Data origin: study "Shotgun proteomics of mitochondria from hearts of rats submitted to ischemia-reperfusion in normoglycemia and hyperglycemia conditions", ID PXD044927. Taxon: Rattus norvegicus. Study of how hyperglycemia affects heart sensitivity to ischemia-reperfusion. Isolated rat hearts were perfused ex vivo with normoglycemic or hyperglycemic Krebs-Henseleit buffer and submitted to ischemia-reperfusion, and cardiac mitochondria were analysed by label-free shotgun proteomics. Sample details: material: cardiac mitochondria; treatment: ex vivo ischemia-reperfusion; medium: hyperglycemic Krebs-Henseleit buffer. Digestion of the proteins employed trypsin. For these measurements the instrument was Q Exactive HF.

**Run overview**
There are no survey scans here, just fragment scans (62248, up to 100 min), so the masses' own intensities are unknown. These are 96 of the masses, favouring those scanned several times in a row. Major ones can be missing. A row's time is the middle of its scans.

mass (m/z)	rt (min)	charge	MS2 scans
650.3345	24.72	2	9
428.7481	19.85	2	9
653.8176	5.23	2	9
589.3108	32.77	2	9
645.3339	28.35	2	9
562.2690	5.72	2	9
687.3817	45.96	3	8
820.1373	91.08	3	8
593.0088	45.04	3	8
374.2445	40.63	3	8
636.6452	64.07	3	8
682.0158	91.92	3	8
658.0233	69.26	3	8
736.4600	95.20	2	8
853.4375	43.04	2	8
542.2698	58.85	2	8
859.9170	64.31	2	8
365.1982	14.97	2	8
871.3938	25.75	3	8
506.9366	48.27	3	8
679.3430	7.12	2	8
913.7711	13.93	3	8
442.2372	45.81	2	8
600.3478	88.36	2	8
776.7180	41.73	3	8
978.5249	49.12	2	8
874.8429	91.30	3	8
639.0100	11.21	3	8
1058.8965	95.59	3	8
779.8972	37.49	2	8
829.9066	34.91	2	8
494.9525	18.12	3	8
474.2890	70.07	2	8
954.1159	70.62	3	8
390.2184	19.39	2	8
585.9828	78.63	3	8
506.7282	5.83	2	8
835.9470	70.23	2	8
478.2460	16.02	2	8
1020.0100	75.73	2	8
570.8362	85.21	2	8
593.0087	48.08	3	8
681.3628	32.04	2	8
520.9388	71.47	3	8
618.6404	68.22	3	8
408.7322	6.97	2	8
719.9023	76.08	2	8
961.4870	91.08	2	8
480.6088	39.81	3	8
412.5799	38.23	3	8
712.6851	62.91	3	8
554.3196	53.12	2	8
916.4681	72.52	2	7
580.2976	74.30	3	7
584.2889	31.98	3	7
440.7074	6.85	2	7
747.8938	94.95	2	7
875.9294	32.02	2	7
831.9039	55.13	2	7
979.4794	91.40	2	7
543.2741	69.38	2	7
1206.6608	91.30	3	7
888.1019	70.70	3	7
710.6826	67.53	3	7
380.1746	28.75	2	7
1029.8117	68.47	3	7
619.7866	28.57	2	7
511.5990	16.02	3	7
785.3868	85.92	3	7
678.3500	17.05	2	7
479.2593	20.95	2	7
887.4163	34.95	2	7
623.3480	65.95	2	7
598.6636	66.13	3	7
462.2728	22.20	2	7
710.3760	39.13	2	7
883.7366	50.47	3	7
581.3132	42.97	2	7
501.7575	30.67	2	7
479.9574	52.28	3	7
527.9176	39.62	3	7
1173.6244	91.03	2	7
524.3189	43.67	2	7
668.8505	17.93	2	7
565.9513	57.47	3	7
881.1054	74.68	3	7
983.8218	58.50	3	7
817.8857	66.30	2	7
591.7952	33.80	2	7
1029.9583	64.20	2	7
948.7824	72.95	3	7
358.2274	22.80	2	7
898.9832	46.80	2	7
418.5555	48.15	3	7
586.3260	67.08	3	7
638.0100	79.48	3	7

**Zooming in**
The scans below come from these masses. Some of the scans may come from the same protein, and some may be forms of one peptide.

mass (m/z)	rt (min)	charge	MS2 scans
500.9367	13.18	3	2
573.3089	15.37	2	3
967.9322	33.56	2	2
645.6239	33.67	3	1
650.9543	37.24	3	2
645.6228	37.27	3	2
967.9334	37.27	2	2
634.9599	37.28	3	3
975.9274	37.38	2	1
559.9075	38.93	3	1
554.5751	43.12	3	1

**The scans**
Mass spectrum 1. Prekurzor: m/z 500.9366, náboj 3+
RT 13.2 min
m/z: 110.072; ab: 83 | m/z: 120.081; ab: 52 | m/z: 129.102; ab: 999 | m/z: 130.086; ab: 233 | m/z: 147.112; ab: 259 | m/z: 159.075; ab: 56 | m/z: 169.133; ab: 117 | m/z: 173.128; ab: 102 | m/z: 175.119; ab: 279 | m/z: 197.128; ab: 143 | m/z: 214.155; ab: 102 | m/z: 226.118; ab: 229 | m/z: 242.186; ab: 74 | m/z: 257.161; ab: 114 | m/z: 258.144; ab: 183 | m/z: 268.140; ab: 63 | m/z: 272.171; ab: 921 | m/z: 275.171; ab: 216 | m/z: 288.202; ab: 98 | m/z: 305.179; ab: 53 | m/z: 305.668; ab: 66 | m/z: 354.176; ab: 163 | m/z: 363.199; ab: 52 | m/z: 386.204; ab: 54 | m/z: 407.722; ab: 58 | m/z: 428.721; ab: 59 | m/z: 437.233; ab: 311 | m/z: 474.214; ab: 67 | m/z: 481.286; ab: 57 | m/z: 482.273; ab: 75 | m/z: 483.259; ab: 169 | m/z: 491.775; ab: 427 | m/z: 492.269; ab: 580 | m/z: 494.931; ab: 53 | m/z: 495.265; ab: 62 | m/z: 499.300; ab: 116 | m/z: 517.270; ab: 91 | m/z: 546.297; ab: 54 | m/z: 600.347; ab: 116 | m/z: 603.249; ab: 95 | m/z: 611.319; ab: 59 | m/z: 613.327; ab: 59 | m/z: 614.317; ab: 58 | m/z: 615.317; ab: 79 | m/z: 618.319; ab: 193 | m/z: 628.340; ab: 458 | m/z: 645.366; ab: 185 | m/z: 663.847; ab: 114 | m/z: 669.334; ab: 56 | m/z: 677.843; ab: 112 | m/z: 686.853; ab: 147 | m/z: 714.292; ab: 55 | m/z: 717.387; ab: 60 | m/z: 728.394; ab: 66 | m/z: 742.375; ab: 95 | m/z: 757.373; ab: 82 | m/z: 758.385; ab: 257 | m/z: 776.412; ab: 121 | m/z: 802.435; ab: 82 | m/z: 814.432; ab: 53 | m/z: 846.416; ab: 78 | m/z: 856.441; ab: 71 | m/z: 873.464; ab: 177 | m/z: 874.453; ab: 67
Peak assignments:
147.112,y1 +K
546.297,y4 +RNE
645.366,y5 +V
776.412,y6 +M
873.464,y7 +P
437.233,y7++
499.300,b4
628.340,b5 +E
363.199,b6++ +P
856.441,b7 +M
428.721,b7++
613.327,b10++ +VRN
677.843,b11++ +E
129.102,y1-H2O
130.086,y1-NH3
258.144,y2-H2O
758.385,y6-H2O
268.140,b2-NH3
481.286,b4-H2O
482.273,b4-NH3
611.319,b5-NH3
305.668,b5-H2O++
669.334,b11-NH3++
600.347,a5
494.931,p-H2O+++
495.265,p-NH3+++
First choice: QRLTEPMVRNEK [99%]
From: NADH-ubiquinone oxidoreductase 75 kDa subunit, mitochondrial (Ndufs1, Q66HF1)

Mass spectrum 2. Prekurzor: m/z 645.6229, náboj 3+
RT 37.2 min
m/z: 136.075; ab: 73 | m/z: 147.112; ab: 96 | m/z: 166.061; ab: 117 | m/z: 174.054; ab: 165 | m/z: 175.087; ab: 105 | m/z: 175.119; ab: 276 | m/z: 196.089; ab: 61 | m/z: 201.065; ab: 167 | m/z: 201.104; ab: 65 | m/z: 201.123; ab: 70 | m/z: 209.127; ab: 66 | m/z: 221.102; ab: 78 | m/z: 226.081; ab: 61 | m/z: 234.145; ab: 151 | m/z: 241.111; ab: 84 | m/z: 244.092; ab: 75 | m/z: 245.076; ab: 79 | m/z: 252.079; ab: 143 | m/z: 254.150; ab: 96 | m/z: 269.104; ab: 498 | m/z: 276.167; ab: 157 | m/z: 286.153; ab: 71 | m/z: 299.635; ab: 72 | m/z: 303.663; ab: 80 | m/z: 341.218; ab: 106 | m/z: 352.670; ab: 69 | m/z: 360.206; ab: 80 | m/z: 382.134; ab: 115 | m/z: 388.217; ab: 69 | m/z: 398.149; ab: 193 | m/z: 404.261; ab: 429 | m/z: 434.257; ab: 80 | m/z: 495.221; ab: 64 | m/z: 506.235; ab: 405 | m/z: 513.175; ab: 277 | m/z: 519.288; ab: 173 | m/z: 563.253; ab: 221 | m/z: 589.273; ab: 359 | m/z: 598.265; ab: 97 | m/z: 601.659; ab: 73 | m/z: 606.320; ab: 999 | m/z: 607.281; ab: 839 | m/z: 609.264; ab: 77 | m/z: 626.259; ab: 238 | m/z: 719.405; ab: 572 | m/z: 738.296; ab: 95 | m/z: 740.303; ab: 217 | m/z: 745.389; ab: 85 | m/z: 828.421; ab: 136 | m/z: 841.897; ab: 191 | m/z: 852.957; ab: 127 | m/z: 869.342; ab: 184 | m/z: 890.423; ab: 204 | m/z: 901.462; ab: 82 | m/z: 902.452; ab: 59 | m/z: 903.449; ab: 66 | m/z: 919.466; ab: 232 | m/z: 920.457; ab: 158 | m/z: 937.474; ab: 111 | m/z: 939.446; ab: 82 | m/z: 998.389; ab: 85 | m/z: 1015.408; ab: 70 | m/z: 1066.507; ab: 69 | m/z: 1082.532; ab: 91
Peak assignments:
175.119,y1 +R
276.167,y2 +T
404.261,y3 +K
519.288,y4 +D
606.320,y5 +S
303.663,y5++
719.405,y6 +I
360.206,y6++
937.474,y7 +W[Dioxidation]
1066.507,y8 +E
269.104,b2 +MH
398.149,b3 +E
513.175,b4 +D
626.259,b5 +I
740.303,b6 +N
869.342,b7 +E
998.389,b8 +E
919.466,y7-H2O
589.273,y9-H2O++
241.111,a2
598.265,a5
201.123,internal IS
226.081,internal NE-H2O
244.092,internal NE
245.076,internal ED
382.134,internal HED
495.221,internal HEDI
First choice: MHEDINEEW[Dioxidation]ISDKTR [90%]
From: NADH-ubiquinone oxidoreductase 75 kDa subunit, mitochondrial (Ndufs1, Q66HF1)

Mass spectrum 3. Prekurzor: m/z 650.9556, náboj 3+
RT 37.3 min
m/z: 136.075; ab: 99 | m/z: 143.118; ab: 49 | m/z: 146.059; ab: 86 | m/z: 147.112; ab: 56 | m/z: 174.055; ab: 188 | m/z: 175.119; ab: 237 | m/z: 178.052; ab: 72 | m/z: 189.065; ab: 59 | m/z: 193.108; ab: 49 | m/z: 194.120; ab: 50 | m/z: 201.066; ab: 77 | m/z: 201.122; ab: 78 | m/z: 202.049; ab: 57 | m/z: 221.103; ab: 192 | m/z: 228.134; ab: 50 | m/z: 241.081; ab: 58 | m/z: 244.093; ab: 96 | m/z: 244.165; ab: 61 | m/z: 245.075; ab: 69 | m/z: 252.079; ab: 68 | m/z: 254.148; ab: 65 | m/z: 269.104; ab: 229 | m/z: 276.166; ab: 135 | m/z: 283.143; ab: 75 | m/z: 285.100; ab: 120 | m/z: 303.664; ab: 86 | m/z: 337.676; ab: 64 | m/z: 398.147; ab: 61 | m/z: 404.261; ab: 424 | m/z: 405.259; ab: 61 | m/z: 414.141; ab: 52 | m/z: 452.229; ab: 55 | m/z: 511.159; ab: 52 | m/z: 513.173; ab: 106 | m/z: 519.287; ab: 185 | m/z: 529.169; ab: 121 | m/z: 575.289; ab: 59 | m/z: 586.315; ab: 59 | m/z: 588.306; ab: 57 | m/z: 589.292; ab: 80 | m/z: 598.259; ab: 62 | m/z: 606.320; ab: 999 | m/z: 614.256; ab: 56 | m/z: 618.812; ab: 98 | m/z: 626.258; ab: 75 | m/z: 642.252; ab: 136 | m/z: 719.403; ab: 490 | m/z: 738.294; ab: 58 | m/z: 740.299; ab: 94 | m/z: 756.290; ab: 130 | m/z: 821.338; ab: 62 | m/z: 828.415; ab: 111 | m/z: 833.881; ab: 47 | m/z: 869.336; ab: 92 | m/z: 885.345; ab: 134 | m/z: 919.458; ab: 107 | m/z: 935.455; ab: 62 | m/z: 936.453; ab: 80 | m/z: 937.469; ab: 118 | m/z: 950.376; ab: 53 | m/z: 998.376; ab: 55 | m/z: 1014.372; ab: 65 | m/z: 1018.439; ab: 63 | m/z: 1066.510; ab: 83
Relative to scan 2, the neutral mass is about 16.00 Da heavier. Recurring here: scan 2's y2, y3, y4, y5, y5++, y6, y7 and y8. Moved by the same mass: that scan's b2 to 285.100, b3 to 414.141, b4 to 529.169, b5 to 642.252, b6 to 756.290.
Peak assignments:
175.119,y1 +R
276.166,y2 +T
404.261,y3 +K
519.287,y4 +D
606.320,y5 +S
303.664,y5++
719.403,y6 +I
937.469,y7 +W[Dioxidation]
1066.510,y8 +E
833.881,y13++
285.100,b2 +M[Oxidation]H
414.141,b3 +E
529.169,b4 +D
642.252,b5 +I
756.290,b6 +N
885.345,b7 +E
1014.372,b8 +E
194.120,y3-NH3++
588.306,y5-H2O
589.292,y5-NH3
919.458,y7-H2O
221.103,b2-CH4SO
511.159,b4-H2O
738.294,b6-H2O
821.338,b7-CH4SO
950.376,b8-CH4SO
614.256,a5
201.122,internal IS
228.134,internal IN
244.093,internal NE
245.075,internal ED
First choice: M[Oxidation]HEDINEEW[Dioxidation]ISDKTR [90%]
From: NADH-ubiquinone oxidoreductase 75 kDa subunit, mitochondrial (Ndufs1, Q66HF1)

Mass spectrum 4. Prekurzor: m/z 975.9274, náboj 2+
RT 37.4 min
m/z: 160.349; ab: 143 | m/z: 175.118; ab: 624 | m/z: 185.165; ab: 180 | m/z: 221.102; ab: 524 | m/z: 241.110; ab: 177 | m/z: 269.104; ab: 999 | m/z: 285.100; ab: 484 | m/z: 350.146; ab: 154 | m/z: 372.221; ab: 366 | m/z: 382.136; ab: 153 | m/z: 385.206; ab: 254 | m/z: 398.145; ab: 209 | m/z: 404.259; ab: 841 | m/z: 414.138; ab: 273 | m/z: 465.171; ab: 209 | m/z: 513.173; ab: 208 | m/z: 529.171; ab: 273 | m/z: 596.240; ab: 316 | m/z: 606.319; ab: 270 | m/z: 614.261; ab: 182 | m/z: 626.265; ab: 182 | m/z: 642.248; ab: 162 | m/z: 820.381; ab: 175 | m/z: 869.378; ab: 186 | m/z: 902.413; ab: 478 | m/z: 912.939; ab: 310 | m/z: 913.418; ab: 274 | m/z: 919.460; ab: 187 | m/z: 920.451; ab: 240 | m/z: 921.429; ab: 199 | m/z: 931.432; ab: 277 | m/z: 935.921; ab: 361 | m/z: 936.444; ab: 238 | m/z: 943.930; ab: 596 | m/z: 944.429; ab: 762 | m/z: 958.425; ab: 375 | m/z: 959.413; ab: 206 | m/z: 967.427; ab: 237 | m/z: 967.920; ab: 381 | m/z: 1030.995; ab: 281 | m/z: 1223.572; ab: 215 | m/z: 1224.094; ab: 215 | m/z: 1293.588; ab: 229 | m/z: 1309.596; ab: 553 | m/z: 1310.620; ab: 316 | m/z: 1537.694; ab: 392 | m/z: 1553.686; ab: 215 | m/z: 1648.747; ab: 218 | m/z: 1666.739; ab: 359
Same neutral mass as scan 3, at another charge and at about the same time. Shared peaks include scan 3's b2, b3, b4, b5, y1, y3 and y5.
Peak assignments:
175.118,y1 +R
404.259,y3 +KT
606.319,y5 +SD
1309.596,y10
1537.694,y12 +DI
1666.739,y13 +E
902.413,y14++ +H
285.100,b2 +M[Oxidation]H
414.138,b3 +E
529.171,b4 +D
642.248,b5 +I
919.460,y7-H2O
920.451,y7-NH3
1648.747,y13-H2O
221.102,b2-CH4SO
350.146,b3-CH4SO
465.171,b4-CH4SO
614.261,a5
943.930,p-CH4SO++
967.427,p-NH3++
382.136,internal HED
944.429,p-CH4SO++ isotope
967.920,p-NH3++ isotope
First choice: M[Oxidation]HEDINEEW[Dioxidation]ISDKTR [85%]
From: NADH-ubiquinone oxidoreductase 75 kDa subunit, mitochondrial (Ndufs1, Q66HF1)

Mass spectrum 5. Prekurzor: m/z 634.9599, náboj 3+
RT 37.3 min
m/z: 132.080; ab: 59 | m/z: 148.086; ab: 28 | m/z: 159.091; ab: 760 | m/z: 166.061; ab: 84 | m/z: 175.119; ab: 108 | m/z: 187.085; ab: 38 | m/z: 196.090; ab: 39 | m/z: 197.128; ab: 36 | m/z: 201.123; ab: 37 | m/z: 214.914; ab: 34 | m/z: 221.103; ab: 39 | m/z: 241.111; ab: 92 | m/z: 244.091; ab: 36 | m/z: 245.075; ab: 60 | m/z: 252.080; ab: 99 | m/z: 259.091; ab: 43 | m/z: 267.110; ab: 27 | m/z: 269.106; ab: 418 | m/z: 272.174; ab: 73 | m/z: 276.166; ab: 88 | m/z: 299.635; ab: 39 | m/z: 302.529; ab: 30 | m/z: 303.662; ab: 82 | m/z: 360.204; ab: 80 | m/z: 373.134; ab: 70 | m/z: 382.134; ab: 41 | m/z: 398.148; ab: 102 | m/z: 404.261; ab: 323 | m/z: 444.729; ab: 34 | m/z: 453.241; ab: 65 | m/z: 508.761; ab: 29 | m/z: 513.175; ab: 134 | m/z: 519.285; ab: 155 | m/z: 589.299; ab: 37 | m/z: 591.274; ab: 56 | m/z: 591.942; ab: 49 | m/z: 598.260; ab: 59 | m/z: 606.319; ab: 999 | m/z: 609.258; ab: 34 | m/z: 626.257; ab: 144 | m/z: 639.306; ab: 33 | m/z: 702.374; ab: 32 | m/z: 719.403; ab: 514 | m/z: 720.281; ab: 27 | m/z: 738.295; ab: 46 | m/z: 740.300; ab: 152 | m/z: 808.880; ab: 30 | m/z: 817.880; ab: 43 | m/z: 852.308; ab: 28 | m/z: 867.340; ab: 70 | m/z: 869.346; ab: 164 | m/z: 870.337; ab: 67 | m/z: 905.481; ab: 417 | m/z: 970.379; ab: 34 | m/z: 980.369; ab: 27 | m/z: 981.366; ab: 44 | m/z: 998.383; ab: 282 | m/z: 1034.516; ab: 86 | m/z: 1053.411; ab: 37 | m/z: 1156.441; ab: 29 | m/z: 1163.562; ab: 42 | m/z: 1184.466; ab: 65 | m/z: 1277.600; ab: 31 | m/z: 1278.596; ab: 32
Compared with scan 2, this peptide measures about 31.99 Da lighter. Shared peaks include scan 2's y1, y2, y3, y4, y5, y5++, y6 and y6++. Moved by the same mass: that scan's y7 to 905.481, y8 to 1034.516.
Peak assignments:
175.119,y1 +R
276.166,y2 +T
404.261,y3 +K
519.285,y4 +D
606.319,y5 +S
303.662,y5++
719.403,y6 +I
360.204,y6++
905.481,y7 +W
453.241,y7++
1034.516,y8 +E
1163.562,y9 +E
1277.600,y10 +N
639.306,y10++
817.880,y13++ +EDI
591.274,y14+++ +H
269.106,b2 +MH
398.148,b3 +E
513.175,b4 +D
626.257,b5 +I
740.300,b6 +N
869.346,b7 +E
998.383,b8 +E
1184.466,b9 +W
589.299,y5-NH3
702.374,y6-NH3
444.729,y7-NH3++
508.761,y8-H2O++
808.880,y13-H2O++
852.308,b7-NH3
980.369,b8-H2O
981.366,b8-NH3
241.111,a2
598.260,a5
201.123,internal IS
244.091,internal NE
245.075,internal ED
259.091,internal EE
267.110,internal HE
373.134,internal NEE
382.134,internal HED
159.091,W immonium
1278.596,y10 isotope
First choice: MHEDINEEWISDKTR [99%]
From: NADH-ubiquinone oxidoreductase 75 kDa subunit, mitochondrial (Ndufs1, Q66HF1)

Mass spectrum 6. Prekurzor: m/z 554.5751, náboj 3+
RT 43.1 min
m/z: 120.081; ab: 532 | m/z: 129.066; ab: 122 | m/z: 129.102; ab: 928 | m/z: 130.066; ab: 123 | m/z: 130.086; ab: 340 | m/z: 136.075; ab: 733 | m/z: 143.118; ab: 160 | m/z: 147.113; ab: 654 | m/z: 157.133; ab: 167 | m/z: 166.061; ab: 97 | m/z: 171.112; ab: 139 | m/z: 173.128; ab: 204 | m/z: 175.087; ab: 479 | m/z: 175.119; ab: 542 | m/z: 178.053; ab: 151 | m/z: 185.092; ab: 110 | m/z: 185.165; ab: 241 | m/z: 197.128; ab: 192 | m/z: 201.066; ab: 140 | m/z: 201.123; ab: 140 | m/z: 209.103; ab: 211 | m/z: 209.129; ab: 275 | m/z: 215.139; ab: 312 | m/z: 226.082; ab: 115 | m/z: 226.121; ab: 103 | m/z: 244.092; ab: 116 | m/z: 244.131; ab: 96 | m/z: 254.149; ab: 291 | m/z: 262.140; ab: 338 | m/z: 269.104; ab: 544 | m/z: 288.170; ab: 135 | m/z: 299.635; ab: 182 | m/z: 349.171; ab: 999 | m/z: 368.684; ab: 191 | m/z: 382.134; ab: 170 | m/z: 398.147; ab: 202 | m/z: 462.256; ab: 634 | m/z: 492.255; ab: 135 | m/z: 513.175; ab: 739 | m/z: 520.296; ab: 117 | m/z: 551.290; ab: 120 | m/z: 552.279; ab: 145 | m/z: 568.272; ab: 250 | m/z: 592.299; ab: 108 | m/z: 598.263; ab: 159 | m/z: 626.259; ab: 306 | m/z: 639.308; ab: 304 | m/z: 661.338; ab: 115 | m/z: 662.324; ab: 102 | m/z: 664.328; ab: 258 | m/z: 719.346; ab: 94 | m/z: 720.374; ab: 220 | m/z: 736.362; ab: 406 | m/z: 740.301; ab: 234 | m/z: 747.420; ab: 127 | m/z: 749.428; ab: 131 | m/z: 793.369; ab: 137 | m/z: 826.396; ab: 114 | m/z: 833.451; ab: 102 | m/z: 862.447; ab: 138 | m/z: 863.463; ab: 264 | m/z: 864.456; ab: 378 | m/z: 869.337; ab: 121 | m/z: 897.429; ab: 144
Compared with scan 5, this peptide measures about 241.15 Da lighter. The peaks in common include scan 5's b2, b3, b4, b5, b6 and b7. Moved by the same mass: scan 5's y7 to 664.328 (y5 here), y8 to 793.369 (y6 here).
Peak assignments:
147.113,y1 +K
262.140,y2 +D
349.171,y3 +S
175.087,y3++
462.256,y4 +I
664.328,y5 +W[Oxidation]
793.369,y6 +E
269.104,b2 +MH
398.147,b3 +E
513.175,b4 +D
626.259,b5 +I
740.301,b6 +N
869.337,b7 +E
129.102,y1-H2O
130.086,y1-NH3
244.131,y2-H2O
598.263,a5
382.134,internal HED
First choice: MHEDINEEW[Oxidation]ISDK [90%]
From: NADH-ubiquinone oxidoreductase 75 kDa subunit, mitochondrial (Ndufs1, Q66HF1)

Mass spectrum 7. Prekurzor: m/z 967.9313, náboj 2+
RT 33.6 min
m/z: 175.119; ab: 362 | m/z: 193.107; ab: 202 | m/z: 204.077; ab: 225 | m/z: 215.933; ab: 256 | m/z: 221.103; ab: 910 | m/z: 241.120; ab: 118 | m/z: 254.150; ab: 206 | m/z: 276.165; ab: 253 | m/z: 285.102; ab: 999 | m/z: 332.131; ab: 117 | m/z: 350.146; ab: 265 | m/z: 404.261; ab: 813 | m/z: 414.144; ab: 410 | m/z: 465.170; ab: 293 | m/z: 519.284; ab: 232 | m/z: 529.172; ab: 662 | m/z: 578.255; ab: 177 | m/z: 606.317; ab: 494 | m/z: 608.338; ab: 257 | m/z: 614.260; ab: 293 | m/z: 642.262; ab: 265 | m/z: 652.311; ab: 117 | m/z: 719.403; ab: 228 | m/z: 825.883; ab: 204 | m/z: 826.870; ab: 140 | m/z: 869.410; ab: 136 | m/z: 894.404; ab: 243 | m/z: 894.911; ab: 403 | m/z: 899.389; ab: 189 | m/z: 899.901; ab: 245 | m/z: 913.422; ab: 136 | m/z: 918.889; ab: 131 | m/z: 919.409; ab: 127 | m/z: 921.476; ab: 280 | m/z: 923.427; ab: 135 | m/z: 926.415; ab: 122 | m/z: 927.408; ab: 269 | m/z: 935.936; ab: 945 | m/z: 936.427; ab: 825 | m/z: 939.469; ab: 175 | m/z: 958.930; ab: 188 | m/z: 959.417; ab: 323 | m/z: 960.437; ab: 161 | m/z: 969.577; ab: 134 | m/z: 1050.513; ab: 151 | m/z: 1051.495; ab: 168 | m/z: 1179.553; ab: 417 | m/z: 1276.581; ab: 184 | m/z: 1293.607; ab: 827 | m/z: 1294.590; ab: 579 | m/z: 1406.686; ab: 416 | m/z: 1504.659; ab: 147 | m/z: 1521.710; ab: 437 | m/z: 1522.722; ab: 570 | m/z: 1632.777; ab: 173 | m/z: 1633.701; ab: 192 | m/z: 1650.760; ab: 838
Compared with scan 4, this peptide measures about 15.99 Da lighter. The peaks in common include scan 4's b2, b3, b4, b5, y1, y3 and y5. Shifted by that mass, divided by the ion's charge: that scan's y10 to 1293.607, y12 to 1521.710, y13 to 1650.760, y14++ to 894.404.
Peak assignments:
175.119,y1 +R
276.165,y2 +T
404.261,y3 +K
519.284,y4 +D
606.317,y5 +S
719.403,y6 +I
921.476,y7 +W[Oxidation]
1050.513,y8 +E
1179.553,y9 +E
1293.607,y10 +N
1406.686,y11 +I
1521.710,y12 +D
1650.760,y13 +E
825.883,y13++
894.404,y14++ +H
285.102,b2 +M[Oxidation]H
414.144,b3 +E
529.172,b4 +D
642.262,b5 +I
1276.581,y10-NH3
221.103,b2-CH4SO
350.146,b3-CH4SO
465.170,b4-CH4SO
578.255,b5-CH4SO
614.260,a5
958.930,p-H2O++
959.417,p-NH3++
894.911,y14++ isotope
1522.722,y12 isotope
First choice: M[Oxidation]HEDINEEW[Oxidation]ISDKTR [90%]
From: NADH-ubiquinone oxidoreductase 75 kDa subunit, mitochondrial (Ndufs1, Q66HF1)

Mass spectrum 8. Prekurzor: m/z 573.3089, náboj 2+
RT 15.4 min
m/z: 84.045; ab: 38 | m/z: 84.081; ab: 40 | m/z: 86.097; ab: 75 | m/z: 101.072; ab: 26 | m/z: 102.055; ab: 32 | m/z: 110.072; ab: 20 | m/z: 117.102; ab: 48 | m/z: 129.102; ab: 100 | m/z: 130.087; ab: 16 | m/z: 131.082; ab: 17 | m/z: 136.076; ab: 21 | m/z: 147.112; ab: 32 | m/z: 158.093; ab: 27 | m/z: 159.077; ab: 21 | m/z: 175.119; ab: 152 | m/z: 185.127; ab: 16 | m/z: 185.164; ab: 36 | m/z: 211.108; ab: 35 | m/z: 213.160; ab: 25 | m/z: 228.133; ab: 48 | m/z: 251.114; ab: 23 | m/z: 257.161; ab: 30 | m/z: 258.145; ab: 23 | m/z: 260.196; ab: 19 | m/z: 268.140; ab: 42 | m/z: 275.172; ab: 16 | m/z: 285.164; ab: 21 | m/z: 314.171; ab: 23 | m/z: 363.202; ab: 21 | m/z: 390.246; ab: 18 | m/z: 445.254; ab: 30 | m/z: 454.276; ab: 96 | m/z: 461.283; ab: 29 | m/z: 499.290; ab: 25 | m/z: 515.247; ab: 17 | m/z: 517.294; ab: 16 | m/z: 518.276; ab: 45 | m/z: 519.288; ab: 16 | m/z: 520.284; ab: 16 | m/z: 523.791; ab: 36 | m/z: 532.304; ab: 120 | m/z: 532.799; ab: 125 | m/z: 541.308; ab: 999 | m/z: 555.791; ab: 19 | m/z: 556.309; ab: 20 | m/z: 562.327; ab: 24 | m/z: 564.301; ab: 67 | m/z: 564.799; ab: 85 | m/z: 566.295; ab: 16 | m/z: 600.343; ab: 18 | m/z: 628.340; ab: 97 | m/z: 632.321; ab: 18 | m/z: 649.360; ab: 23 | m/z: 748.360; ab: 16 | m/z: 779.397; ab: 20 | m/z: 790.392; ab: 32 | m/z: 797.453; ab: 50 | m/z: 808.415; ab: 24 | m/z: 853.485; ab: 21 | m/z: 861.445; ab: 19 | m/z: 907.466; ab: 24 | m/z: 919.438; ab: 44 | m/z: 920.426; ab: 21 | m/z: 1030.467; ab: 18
Compared with scan 1, this peptide measures about 355.18 Da lighter. The peaks in common include that scan's b4, b5 and b6++. Shifted by that mass: that scan's y7 to 518.276 (y4 here).
Peak assignments:
175.119,y1 +R
518.276,y4 +PM[Oxidation]V
748.360,y6 +TE
861.445,y7 +L
285.164,b2 +QR
499.290,b4 +LT
628.340,b5 +E
363.202,b6++ +P
158.093,y1-NH3
257.161,y2-NH3
454.276,y4-CH4SO
797.453,y7-CH4SO
268.140,b2-NH3
101.072,a1
600.343,a5
541.308,p-CH4SO++
564.301,p-H2O++
564.799,p-NH3++
84.045,E-H2O immonium
86.097,L/I immonium
102.055,E immonium
First choice: QRLTEPM[Oxidation]VR [99%]
From: NADH-ubiquinone oxidoreductase 75 kDa subunit, mitochondrial (Ndufs1, Q66HF1)
Probably co-isolated: TGDEKYIEESTASKR, charge 3, m/z 571.95; its peaks: b2 159.077, y3 390.246, y4 461.283, y5 562.327, y6 649.360

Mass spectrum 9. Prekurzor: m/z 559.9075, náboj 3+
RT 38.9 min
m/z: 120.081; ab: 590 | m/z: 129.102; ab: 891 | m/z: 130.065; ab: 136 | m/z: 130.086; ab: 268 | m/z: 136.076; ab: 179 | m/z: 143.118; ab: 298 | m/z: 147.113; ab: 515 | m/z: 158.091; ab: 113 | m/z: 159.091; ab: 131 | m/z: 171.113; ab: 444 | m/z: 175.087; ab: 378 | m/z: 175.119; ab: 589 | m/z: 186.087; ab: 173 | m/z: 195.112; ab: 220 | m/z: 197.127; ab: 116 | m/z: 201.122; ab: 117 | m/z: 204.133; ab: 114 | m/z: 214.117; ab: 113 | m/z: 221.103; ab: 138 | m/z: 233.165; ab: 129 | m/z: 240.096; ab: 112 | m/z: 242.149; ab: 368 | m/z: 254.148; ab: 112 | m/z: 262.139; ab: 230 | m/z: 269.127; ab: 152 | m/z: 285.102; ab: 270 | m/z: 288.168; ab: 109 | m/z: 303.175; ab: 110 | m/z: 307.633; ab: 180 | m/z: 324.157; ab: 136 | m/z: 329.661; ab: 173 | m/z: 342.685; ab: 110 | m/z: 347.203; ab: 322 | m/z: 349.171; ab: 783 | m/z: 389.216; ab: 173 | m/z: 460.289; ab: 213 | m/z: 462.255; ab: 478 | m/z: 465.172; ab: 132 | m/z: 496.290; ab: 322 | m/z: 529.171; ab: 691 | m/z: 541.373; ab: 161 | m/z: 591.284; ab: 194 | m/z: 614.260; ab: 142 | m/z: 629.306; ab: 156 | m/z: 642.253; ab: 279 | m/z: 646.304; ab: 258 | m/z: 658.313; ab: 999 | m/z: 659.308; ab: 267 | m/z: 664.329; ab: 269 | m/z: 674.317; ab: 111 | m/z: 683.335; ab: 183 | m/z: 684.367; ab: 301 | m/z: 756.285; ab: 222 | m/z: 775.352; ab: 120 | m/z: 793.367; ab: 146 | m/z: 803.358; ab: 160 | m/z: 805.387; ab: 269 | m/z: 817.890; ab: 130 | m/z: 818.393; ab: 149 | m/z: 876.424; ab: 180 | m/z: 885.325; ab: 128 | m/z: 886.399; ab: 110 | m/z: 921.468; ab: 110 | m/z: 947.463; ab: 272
Relative to scan 6, this peptide measures about 16.00 Da heavier. The peaks in common include scan 6's y1, y2, y3, y3++, y4, y5 and y6. Shifted by that mass: scan 6's b2 to 285.102, b4 to 529.171, b5 to 642.253.
Peak assignments:
147.113,y1 +K
262.139,y2 +D
349.171,y3 +S
175.087,y3++
462.255,y4 +I
664.329,y5 +W[Oxidation]
793.367,y6 +E
285.102,b2 +M[Oxidation]H
529.171,b4 +ED
642.253,b5 +I
129.102,y1-H2O
130.086,y1-NH3
324.157,y5-NH3++
221.103,b2-CH4SO
465.172,b4-CH4SO
614.260,a5
159.091,W immonium
First choice: M[Oxidation]HEDINEEW[Oxidation]ISDK [90%]
From: NADH-ubiquinone oxidoreductase 75 kDa subunit, mitochondrial (Ndufs1, Q66HF1)

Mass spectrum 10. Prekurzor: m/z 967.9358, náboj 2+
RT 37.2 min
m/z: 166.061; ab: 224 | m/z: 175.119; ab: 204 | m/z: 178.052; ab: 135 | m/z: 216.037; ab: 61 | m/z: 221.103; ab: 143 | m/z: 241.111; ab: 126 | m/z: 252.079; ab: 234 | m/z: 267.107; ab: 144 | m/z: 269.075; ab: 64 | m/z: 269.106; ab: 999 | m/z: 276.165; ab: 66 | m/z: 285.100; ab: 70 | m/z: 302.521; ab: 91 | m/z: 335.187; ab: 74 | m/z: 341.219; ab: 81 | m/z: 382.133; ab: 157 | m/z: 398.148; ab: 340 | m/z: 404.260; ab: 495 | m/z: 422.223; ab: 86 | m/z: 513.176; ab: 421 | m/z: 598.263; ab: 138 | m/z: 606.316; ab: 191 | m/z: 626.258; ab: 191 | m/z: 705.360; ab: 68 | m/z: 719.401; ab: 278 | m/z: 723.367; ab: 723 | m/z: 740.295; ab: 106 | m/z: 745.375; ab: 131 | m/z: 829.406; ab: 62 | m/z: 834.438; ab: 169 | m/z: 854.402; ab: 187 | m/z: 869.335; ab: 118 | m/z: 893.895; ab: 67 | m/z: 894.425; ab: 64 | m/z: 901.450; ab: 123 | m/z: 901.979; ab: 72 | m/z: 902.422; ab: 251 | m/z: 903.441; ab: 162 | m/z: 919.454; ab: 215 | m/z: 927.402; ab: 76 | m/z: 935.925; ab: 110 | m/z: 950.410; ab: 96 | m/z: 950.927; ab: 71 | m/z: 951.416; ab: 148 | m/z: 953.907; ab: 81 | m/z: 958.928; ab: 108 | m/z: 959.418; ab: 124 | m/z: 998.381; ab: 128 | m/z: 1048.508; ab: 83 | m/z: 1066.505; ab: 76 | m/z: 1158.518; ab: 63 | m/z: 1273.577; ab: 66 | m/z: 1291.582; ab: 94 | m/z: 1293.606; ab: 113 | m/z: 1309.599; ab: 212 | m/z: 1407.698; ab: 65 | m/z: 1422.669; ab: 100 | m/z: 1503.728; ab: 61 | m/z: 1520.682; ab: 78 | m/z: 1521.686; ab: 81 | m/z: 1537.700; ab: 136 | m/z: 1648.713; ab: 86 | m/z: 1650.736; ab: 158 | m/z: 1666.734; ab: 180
Same neutral mass as scan 2, at another charge and at about the same time. Shared peaks include scan 2's b7, b8, y1, y2, y3, y5, y6 and y8.
Peak assignments:
175.119,y1 +R
276.165,y2 +T
404.260,y3 +K
606.316,y5 +SD
719.401,y6 +I
1066.505,y8 +EW[Dioxidation]
1309.599,y10 +NE
1422.669,y11 +I
1537.700,y12 +D
1666.734,y13 +E
902.422,y14++ +H
269.106,b2 +MH
398.148,b3 +E
513.176,b4 +D
626.258,b5 +I
740.295,b6 +N
869.335,b7 +E
998.381,b8 +E
919.454,y7-H2O
1048.508,y8-H2O
1291.582,y10-H2O
1520.682,y12-NH3
1648.713,y13-H2O
893.895,y14-NH3++
241.111,a2
598.263,a5
958.928,p-H2O++
959.418,p-NH3++
267.107,internal HE
382.133,internal HED
1521.686,y12-NH3 isotope
First choice: MHEDINEEW[Dioxidation]ISDKTR [90%]
From: NADH-ubiquinone oxidoreductase 75 kDa subunit, mitochondrial (Ndufs1, Q66HF1)

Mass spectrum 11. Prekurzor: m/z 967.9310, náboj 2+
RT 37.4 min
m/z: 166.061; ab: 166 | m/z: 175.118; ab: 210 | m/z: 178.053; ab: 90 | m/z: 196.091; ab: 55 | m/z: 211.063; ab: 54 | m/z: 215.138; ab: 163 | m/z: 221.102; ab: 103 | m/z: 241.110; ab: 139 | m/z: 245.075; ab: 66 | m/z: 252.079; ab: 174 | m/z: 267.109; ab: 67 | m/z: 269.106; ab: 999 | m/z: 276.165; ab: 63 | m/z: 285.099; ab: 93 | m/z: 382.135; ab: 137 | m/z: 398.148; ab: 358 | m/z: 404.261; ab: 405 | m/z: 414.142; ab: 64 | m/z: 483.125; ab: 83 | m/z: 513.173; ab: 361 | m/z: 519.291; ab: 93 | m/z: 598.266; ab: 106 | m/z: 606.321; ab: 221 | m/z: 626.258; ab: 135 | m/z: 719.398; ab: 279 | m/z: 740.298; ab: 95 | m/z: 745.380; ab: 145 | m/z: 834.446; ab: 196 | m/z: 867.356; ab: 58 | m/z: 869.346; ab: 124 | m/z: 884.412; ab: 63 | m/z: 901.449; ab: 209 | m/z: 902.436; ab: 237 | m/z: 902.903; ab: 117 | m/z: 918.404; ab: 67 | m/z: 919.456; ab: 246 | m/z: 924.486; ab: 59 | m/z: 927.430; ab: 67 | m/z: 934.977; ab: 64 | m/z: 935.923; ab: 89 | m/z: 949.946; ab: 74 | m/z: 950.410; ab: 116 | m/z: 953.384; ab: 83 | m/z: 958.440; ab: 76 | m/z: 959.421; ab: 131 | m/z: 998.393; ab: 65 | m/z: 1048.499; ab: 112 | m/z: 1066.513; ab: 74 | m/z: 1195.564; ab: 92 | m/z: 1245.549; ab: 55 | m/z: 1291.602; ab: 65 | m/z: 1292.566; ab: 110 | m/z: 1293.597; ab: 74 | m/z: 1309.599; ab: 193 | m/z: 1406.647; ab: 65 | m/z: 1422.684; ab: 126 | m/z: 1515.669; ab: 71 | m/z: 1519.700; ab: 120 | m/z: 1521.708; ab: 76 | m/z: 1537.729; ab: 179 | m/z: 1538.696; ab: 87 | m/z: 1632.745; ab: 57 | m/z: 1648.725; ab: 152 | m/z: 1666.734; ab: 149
Same neutral mass as scan 2, in a different charge state and at about the same time. Recurring here: scan 2's b8, y1, y2, y3, y4, y5, y6 and y8.
Peak assignments:
175.118,y1 +R
276.165,y2 +T
404.261,y3 +K
519.291,y4 +D
606.321,y5 +S
719.398,y6 +I
1066.513,y8 +EW[Dioxidation]
1195.564,y9 +E
1309.599,y10 +N
1422.684,y11 +I
1537.729,y12 +D
1666.734,y13 +E
269.106,b2 +MH
398.148,b3 +E
513.173,b4 +D
626.258,b5 +I
740.298,b6 +N
869.346,b7 +E
998.393,b8 +E
919.456,y7-H2O
1048.499,y8-H2O
1291.602,y10-H2O
1292.566,y10-NH3
1519.700,y12-H2O
1648.725,y13-H2O
241.110,a2
598.266,a5
959.421,p-NH3++
245.075,internal ED
267.109,internal HE
382.135,internal HED
First choice: MHEDINEEW[Dioxidation]ISDKTR [90%]
From: NADH-ubiquinone oxidoreductase 75 kDa subunit, mitochondrial (Ndufs1, Q66HF1)

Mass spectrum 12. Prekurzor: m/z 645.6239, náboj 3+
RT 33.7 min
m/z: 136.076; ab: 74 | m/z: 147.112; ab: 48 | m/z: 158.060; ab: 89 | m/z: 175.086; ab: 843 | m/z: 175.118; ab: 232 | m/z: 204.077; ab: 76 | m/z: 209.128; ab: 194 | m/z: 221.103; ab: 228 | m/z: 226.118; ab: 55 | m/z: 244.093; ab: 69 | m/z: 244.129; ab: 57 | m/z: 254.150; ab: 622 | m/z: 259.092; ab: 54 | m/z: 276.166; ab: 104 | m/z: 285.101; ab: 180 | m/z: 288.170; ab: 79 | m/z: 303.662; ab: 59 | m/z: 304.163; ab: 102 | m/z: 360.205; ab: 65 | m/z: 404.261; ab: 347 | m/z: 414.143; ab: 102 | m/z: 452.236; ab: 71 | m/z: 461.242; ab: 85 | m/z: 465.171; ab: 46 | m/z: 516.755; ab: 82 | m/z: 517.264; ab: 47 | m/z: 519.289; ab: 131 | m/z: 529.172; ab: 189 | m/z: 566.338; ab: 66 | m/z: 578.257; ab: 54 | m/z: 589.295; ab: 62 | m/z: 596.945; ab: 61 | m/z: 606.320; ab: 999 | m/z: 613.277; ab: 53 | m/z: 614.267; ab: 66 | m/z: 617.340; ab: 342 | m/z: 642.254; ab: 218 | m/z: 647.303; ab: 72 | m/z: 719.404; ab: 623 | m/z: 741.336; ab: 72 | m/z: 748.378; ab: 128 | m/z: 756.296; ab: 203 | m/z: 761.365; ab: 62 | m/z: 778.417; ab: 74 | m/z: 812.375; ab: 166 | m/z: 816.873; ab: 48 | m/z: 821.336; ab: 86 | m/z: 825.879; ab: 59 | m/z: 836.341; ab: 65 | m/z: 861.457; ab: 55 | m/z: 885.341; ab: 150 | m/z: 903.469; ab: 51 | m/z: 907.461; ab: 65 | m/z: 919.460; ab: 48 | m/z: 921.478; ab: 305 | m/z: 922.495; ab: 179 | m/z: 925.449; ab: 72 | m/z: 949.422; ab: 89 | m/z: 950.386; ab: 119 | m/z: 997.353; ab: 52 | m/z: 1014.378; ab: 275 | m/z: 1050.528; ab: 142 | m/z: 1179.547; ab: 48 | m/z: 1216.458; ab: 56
The same neutral mass as scan 7, in a different charge state and at about the same time. Recurring here: scan 7's y2, y3, y4, y5, y6, y7, y8 and y13++.
Peak assignments:
175.118,y1 +R
276.166,y2 +T
404.261,y3 +K
519.289,y4 +D
606.320,y5 +S
303.662,y5++
719.404,y6 +I
360.205,y6++
921.478,y7 +W[Oxidation]
461.242,y7++
1050.528,y8 +E
647.303,y10++ +NE
761.365,y12++ +DI
825.879,y13++ +E
285.101,b2 +M[Oxidation]H
414.143,b3 +E
529.172,b4 +D
642.254,b5 +I
756.296,b6 +N
885.341,b7 +E
1014.378,b8 +E
1216.458,b9 +W[Oxidation]
589.295,y5-NH3
903.469,y7-H2O
452.236,y7-H2O++
516.755,y8-H2O++
816.873,y13-H2O++
221.103,b2-CH4SO
465.171,b4-CH4SO
578.257,b5-CH4SO
950.386,b8-CH4SO
997.353,b8-NH3
821.336,b13-H2O++
244.093,internal NE
244.129,internal DK
259.092,internal EE
First choice: M[Oxidation]HEDINEEW[Oxidation]ISDKTR [90%]
From: NADH-ubiquinone oxidoreductase 75 kDa subunit, mitochondrial (Ndufs1, Q66HF1)

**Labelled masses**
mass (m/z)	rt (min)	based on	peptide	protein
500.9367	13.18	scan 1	QRLTEPMVRNEK	Ndufs1
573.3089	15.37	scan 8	QRLTEPM[Oxidation]VR	Ndufs1
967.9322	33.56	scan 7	M[Oxidation]HEDINEEW[Oxidation]ISDKTR	Ndufs1
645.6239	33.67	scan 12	M[Oxidation]HEDINEEW[Oxidation]ISDKTR	Ndufs1
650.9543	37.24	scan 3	M[Oxidation]HEDINEEW[Dioxidation]ISDKTR	Ndufs1
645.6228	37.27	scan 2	MHEDINEEW[Dioxidation]ISDKTR	Ndufs1
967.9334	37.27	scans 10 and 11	MHEDINEEW[Dioxidation]ISDKTR	Ndufs1
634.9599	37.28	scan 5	MHEDINEEWISDKTR	Ndufs1
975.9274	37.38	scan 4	M[Oxidation]HEDINEEW[Dioxidation]ISDKTR	Ndufs1
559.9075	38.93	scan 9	M[Oxidation]HEDINEEW[Oxidation]ISDK	Ndufs1
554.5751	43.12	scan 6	MHEDINEEW[Oxidation]ISDK	Ndufs1

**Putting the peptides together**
- Scans 1, 2, 3, 4, 5, 6, 7, 8, 9, 10, 11 and 12: 4 peptides of NADH-ubiquinone oxidoreductase 75 kDa subunit, mitochondrial (Ndufs1, Q66HF1). These scans cover residues 277-291 and 300-311 of its 727 residues.